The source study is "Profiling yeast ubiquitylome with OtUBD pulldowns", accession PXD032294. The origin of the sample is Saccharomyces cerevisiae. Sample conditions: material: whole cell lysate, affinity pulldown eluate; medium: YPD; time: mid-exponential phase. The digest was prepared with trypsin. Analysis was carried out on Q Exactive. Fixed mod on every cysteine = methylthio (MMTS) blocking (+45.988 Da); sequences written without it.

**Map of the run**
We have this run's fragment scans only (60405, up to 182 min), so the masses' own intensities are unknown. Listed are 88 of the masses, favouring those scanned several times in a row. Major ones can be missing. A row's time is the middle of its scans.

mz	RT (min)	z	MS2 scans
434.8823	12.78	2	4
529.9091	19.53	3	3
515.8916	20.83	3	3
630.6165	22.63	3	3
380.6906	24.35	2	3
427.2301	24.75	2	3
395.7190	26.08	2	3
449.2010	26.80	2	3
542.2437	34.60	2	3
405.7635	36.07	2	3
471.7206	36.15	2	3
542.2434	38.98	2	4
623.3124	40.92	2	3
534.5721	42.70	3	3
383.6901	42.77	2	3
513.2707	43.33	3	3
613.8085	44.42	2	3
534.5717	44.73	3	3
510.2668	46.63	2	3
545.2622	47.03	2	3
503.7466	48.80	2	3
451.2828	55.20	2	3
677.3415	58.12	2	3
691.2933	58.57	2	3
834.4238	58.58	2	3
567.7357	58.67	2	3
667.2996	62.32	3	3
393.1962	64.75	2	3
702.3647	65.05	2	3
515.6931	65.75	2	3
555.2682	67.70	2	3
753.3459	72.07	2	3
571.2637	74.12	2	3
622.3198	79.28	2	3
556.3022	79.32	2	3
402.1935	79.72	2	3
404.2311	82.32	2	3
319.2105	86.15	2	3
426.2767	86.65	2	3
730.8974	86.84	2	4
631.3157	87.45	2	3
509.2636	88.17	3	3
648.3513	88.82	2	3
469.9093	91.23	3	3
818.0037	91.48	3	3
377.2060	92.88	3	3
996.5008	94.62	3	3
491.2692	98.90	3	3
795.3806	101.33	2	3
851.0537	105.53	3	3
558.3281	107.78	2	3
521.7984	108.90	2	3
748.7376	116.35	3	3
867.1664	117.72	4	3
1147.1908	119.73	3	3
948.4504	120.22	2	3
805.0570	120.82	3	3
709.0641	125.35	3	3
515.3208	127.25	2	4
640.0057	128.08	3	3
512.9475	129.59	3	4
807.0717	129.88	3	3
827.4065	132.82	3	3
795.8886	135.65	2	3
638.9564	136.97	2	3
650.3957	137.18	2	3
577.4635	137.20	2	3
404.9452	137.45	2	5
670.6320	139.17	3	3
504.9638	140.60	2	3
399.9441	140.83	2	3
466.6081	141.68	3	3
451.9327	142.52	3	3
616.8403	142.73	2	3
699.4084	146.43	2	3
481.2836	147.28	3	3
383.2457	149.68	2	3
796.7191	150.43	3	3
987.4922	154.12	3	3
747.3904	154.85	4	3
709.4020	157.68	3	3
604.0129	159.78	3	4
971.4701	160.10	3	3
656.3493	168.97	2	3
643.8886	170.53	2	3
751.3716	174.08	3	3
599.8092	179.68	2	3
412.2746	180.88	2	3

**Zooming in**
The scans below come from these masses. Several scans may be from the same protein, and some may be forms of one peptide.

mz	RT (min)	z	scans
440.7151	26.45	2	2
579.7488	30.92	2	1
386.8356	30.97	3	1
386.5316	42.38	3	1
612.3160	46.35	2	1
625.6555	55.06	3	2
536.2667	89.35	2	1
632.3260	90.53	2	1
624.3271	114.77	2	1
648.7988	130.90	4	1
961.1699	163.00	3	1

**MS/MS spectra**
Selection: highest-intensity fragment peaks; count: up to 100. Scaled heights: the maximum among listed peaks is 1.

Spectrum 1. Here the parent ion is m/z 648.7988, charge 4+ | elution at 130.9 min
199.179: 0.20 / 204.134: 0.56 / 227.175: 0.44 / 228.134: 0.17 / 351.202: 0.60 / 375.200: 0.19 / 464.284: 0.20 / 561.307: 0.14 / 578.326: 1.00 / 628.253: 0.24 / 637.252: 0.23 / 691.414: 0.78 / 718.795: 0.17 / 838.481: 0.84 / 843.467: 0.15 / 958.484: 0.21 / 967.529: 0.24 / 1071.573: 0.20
Potential peptides: no reliable match
Several fragments fit a peptide of similar m/z: M(ox)KQEQSHEGDSYSTEFINLFGK/4 at m/z 648.55, with 204.134 y(2), 351.202 y(3), 464.284 y(4), 578.326 y(5), 691.414 y(6), 838.481 y(7), 967.529 y(8)

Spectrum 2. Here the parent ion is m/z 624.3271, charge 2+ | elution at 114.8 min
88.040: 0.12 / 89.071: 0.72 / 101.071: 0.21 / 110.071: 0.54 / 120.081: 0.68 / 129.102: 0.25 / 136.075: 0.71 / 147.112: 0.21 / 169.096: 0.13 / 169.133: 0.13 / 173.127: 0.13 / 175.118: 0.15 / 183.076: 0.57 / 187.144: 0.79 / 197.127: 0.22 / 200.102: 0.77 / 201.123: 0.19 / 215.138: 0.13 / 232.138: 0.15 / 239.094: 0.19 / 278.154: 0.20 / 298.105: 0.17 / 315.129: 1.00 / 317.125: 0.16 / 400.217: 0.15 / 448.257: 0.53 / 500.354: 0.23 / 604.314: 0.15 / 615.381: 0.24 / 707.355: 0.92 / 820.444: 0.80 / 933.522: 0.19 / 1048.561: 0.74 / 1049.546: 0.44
Potential peptides:
- AQDLIMQGIMK | high, 99%
Source protein: Nicotinate phosphoribosyltransferase (NPT1, P39683)
Peak labels: 88.040 imm. D, 101.071 imm. Q, 129.102 y(1)-H2O, 147.112 y(1), 183.076 b(2)-NH3, 200.102 b(2), 278.154 y(2), 298.105 b(3)-NH3, 315.129 b(3), 317.125 internal-MQG, 448.257 y(4), 707.355 y(6), 820.444 y(7), 933.522 y(8)

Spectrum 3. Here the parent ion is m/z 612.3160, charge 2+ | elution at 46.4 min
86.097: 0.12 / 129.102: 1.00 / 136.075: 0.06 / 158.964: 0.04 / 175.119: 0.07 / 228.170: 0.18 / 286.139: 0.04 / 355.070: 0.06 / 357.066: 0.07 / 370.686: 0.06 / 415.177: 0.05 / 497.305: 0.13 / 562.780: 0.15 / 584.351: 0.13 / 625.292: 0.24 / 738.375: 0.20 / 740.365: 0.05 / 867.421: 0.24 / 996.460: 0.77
Potential peptides:
- VKEELGYTER | high, 99%
Source protein: Nicotinate phosphoribosyltransferase (NPT1, P39683)
Peak labels: 86.097 imm. L/I, 136.075 imm. Y, 175.119 y(1), 228.170 b(2), 562.780 y(9)(2+), 625.292 y(5), 738.375 y(6), 867.421 y(7), 996.460 y(8)

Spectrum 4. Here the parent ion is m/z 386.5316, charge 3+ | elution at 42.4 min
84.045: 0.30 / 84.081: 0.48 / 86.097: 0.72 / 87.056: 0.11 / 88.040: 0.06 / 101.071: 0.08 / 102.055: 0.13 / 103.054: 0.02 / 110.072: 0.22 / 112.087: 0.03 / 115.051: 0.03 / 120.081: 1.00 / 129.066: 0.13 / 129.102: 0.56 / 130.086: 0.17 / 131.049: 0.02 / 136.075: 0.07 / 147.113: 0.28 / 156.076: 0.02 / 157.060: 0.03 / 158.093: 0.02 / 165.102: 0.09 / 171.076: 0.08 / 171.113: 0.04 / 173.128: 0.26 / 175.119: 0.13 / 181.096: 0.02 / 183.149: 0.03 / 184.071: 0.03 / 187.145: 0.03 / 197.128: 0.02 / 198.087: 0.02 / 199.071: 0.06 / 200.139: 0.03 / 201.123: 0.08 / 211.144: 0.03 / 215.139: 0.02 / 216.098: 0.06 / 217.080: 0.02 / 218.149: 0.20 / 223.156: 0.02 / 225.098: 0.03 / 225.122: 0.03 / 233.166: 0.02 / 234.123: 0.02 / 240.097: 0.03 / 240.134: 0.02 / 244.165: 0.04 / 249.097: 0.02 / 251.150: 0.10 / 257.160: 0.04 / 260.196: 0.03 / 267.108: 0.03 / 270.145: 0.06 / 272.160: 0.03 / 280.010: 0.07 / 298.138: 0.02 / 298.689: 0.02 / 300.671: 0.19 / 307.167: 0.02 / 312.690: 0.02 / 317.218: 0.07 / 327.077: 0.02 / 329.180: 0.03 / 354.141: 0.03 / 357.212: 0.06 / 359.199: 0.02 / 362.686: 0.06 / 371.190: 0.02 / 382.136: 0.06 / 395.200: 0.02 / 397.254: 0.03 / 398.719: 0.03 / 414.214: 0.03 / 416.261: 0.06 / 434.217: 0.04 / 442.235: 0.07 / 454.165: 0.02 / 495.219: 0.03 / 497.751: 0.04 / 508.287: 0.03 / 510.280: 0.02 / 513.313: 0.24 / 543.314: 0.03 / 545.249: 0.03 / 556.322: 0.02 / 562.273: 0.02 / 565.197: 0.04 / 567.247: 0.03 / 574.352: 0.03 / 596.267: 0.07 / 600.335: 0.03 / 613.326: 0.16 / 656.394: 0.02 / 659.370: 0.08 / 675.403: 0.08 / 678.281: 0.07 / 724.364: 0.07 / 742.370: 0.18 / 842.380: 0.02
Potential peptides:
- TNSLESEHLK | high, 99%
Source protein: Chromatin structure-remodeling complex subunit RSC4 (RSC4, Q02206)
Peak labels: 84.045 imm. E-H2O, 84.081 imm. K-NH3, 86.097 imm. L/I, 87.056 imm. N, 102.055 imm. E, 110.072 imm. H, 129.102 y(1)-H2O, 130.086 y(1)-NH3, 147.113 y(1), 198.087 b(2)-H2O, 199.071 b(2)-NH3, 216.098 b(2), 260.196 y(2), 307.167 y(5)(2+), 354.141 internal-SEH, 362.686 y(6)-H2O(2+), 397.254 y(3), 508.287 y(4)-H2O, 545.249 b(5), 613.326 y(5), 724.364 y(6)-H2O, 742.370 y(6)

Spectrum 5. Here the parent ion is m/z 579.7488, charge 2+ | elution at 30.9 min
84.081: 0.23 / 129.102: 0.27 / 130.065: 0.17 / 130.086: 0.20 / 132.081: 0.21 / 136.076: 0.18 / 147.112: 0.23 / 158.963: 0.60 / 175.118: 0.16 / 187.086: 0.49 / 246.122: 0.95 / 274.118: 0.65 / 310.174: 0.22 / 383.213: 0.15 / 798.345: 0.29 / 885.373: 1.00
Potential peptides:
- SWSGDNEAHR | fairly high, 90%
Source protein: Nicotinate phosphoribosyltransferase (NPT1, P39683)
Peak labels: 175.118 y(1), 246.122 a(2), 274.118 b(2), 383.213 y(3), 798.345 y(7), 885.373 y(8)

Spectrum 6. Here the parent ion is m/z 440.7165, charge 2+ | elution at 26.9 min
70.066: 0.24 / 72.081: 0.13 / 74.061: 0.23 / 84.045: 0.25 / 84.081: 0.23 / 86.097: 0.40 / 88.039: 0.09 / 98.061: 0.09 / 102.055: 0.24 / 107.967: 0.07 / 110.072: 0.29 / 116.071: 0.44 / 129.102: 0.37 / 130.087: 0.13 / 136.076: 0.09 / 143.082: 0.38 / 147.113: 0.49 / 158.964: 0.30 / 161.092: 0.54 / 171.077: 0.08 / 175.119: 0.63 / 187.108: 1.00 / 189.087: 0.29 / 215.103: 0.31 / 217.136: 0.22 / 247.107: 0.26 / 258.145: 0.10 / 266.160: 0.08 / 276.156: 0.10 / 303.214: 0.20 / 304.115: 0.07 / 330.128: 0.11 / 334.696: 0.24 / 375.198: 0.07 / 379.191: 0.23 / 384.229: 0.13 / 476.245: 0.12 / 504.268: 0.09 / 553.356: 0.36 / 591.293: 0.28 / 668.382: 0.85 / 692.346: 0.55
Potential peptides:
- STTSDIEK | high, 99%
Source protein: Chromatin structure-remodeling complex subunit RSC4 (RSC4, Q02206)
Peak labels: 74.061 imm. T, 84.045 imm. E-H2O, 84.081 imm. K-NH3, 86.097 imm. L/I, 88.039 imm. D, 102.055 imm. E, 129.102 y(1)-H2O, 130.087 y(1)-NH3, 147.113 y(1), 161.092 a(2), 171.077 b(2)-H2O, 189.087 b(2), 258.145 y(2)-H2O, 276.156 y(2), 304.115 internal-TSD, 504.268 y(4), 591.293 y(5), 692.346 y(6)

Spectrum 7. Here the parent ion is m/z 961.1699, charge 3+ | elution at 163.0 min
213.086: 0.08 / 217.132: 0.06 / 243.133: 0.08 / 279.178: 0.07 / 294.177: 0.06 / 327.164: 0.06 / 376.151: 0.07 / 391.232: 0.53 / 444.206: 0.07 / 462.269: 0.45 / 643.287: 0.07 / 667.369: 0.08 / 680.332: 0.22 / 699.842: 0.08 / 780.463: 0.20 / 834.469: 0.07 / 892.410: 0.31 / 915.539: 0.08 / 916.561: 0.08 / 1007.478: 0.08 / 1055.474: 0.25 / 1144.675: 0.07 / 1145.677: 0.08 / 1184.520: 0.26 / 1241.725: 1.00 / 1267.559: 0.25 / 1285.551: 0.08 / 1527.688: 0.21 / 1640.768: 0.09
Potential peptides:
- SLHLDNPDYETLELPTQLNLLAPFK | high, 99%
Source protein: Quinidine resistance protein 2 (QDR2, P40474)
Peak labels: 213.086 internal-PD, 217.132 b(4)-H2O(2+), 243.133 internal-LE, 294.177 y(2), 327.164 internal-PTQ, 376.151 internal-PDY, 391.232 y(3), 462.269 y(4), 643.287 b(11)(2+), 680.332 b(6), 892.410 b(8), 1055.474 b(9), 1144.675 y(10), 1145.677 y(10) 13C, 1184.520 b(10), 1241.725 y(11), 1267.559 b(11)-H2O, 1285.551 b(11), 1527.688 b(13), 1640.768 b(14)

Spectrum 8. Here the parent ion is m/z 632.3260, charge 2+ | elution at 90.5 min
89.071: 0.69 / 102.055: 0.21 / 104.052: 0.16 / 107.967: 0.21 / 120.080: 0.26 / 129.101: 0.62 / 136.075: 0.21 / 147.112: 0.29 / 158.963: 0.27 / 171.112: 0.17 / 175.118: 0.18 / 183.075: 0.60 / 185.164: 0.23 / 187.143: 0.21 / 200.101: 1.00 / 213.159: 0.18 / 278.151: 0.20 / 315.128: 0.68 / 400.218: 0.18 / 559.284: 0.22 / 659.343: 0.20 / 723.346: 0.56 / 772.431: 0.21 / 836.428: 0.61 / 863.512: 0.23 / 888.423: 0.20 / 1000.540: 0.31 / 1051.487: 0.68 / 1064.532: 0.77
Against scan 2, the neutral mass is about 16.00 Da heavier. Shared peaks include that scan's b(2), b(3), y(1) and y(2). Moved by the same mass: scan 2's y(6) to 723.346, y(7) to 836.428.
Potential peptides:
- AQDLIM(ox)QGIMK | high, 98%
Source protein: Nicotinate phosphoribosyltransferase (NPT1, P39683)
Peak labels: 104.052 imm. M, 129.101 y(1)-H2O, 147.112 y(1), 171.112 internal-GI, 183.075 b(2)-NH3, 200.101 b(2), 278.151 y(2), 315.128 b(3), 559.284 y(5)-NH3, 723.346 y(6), 772.431 y(7)-CH4SO, 836.428 y(7), 1000.540 y(9)-CH4SO, 1064.532 y(9)

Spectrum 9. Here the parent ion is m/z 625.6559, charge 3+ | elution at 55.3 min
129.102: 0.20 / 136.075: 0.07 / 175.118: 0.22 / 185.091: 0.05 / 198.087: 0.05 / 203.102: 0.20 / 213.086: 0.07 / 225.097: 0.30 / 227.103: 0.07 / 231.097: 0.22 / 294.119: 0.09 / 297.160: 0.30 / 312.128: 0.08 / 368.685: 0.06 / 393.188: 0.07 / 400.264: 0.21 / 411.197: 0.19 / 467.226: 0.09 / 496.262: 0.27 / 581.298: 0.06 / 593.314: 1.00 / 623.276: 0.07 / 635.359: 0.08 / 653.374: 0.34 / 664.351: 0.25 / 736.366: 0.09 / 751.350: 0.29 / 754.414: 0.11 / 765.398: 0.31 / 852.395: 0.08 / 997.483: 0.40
Potential peptides:
- TESVKPEPEITAPPHSR | fairly high, 90%
Source protein: Quinidine resistance protein 2 (QDR2, P40474)
Peak labels: 175.118 y(1), 203.102 a(2), 213.086 b(2)-H2O, 225.097 internal-HS, 227.103 internal-PE, 231.097 b(2), 297.160 y(5)(2+), 496.262 y(4), 593.314 y(5), 664.351 y(6), 765.398 y(7), 997.483 b(9)

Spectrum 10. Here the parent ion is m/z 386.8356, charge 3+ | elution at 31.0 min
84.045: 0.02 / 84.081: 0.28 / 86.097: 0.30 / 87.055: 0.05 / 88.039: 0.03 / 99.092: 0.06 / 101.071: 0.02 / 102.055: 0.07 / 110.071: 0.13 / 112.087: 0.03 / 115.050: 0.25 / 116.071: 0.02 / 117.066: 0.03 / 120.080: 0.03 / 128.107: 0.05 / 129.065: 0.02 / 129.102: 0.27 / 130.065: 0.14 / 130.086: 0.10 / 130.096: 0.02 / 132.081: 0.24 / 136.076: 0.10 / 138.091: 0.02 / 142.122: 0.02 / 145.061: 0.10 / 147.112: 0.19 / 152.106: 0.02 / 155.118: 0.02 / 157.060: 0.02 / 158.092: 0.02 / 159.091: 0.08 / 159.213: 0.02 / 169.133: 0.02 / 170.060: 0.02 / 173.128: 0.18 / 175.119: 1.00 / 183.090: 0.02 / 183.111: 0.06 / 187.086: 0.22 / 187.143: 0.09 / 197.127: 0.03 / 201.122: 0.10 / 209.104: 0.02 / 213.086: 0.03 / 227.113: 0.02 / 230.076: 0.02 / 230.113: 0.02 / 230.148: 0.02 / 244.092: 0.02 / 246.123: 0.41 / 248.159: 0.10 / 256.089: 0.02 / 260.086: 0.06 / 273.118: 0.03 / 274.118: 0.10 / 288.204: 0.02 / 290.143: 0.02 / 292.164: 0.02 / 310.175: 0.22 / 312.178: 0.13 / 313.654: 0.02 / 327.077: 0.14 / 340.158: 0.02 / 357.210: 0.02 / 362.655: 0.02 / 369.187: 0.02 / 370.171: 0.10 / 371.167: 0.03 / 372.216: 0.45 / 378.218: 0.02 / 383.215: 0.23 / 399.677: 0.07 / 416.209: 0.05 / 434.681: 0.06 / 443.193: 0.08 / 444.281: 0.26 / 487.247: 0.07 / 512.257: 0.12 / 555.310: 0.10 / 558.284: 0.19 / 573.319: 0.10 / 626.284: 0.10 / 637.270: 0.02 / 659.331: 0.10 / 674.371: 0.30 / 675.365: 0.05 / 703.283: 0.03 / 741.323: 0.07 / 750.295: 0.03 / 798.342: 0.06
Same neutral mass as scan 5, at another charge and at about the same time. The peaks in common include scan 5's b(2), y(1), y(3) and y(7).
Potential peptides:
- SWSGDNEAHR | high, 99%
Source protein: Nicotinate phosphoribosyltransferase (NPT1, P39683)
Peak labels: 84.045 imm. E-H2O, 87.055 imm. N, 88.039 imm. D, 102.055 imm. E, 110.071 imm. H, 112.087 imm. R-NH3, 158.092 y(1)-NH3, 159.091 imm. W, 175.119 y(1), 246.123 a(2), 260.086 internal-SGD, 274.118 b(2), 312.178 y(2), 313.654 y(5)(2+), 362.655 y(6)-NH3(2+), 371.167 y(6)(2+), 383.215 y(3), 399.677 y(7)(2+), 434.681 y(8)-NH3(2+), 443.193 y(8)(2+), 512.257 y(4), 741.323 y(6), 798.342 y(7)

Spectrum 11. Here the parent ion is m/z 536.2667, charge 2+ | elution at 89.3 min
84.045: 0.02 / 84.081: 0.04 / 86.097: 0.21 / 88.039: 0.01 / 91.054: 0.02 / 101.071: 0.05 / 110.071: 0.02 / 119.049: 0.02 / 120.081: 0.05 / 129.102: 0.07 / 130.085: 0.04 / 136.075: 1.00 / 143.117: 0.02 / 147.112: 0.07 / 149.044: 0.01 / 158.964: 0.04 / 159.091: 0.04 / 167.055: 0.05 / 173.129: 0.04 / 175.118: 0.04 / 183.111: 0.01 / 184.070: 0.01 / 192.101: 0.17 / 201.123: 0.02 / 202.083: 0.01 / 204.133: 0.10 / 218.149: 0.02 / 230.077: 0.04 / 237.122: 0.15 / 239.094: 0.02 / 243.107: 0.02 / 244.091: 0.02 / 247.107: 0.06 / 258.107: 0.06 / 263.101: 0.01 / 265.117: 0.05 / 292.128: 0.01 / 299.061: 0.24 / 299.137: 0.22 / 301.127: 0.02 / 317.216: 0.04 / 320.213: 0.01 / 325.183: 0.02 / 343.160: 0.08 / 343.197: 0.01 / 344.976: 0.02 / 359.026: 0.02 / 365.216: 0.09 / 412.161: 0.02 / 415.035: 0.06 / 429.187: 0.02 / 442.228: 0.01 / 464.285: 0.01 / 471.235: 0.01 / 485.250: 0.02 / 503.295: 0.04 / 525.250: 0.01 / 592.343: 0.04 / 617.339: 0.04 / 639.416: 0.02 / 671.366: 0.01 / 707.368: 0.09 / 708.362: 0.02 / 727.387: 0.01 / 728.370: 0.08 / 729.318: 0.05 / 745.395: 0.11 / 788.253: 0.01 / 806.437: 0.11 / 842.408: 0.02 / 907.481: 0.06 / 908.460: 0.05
Potential peptides:
- YYQNWLGK | high, 99%
Source protein: Quinidine resistance protein 2 (QDR2, P40474)
Peak labels: 84.045 imm. Q-NH3, 84.081 imm. K-NH3, 86.097 imm. L/I, 101.071 imm. Q, 129.102 y(1)-H2O, 130.085 y(1)-NH3, 136.075 imm. Y, 147.112 y(1), 159.091 imm. W, 204.133 y(2), 243.107 internal-QN, 292.128 internal-YQ, 299.137 a(2), 301.127 internal-NW, 317.216 y(3), 429.187 internal-QNW, 471.235 internal-NWLG, 503.295 y(4), 617.339 y(5), 728.370 y(6)-NH3, 745.395 y(6), 908.460 y(7)

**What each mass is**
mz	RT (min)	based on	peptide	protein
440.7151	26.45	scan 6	STTSDIEK	RSC4
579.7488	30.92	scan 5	SWSGDNEAHR	NPT1
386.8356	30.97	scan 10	SWSGDNEAHR	NPT1
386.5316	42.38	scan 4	TNSLESEHLK	RSC4
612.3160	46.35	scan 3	VKEELGYTER	NPT1
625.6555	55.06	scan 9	TESVKPEPEITAPPHSR	QDR2
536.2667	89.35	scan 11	YYQNWLGK	QDR2
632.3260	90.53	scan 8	AQDLIM(ox)QGIMK	NPT1
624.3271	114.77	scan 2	AQDLIMQGIMK	NPT1
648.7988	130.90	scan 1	unlabelled	-
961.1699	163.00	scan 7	SLHLDNPDYETLELPTQLNLLAPFK	QDR2

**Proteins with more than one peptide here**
- Scans 2, 3, 5, 8 and 10: 3 peptides of Nicotinate phosphoribosyltransferase (NPT1, P39683). These scans cover residues 187-197 and 408-427 of its 429 residues.
- Scans 4 and 6: 2 peptides of Chromatin structure-remodeling complex subunit RSC4 (RSC4, Q02206). These scans cover residues 403-420 of its 625 residues.
- Scans 7, 9 and 11: 3 peptides of Quinidine resistance protein 2 (QDR2, P40474). These scans cover residues 38-54, 270-294 and 369-376 of its 542 residues.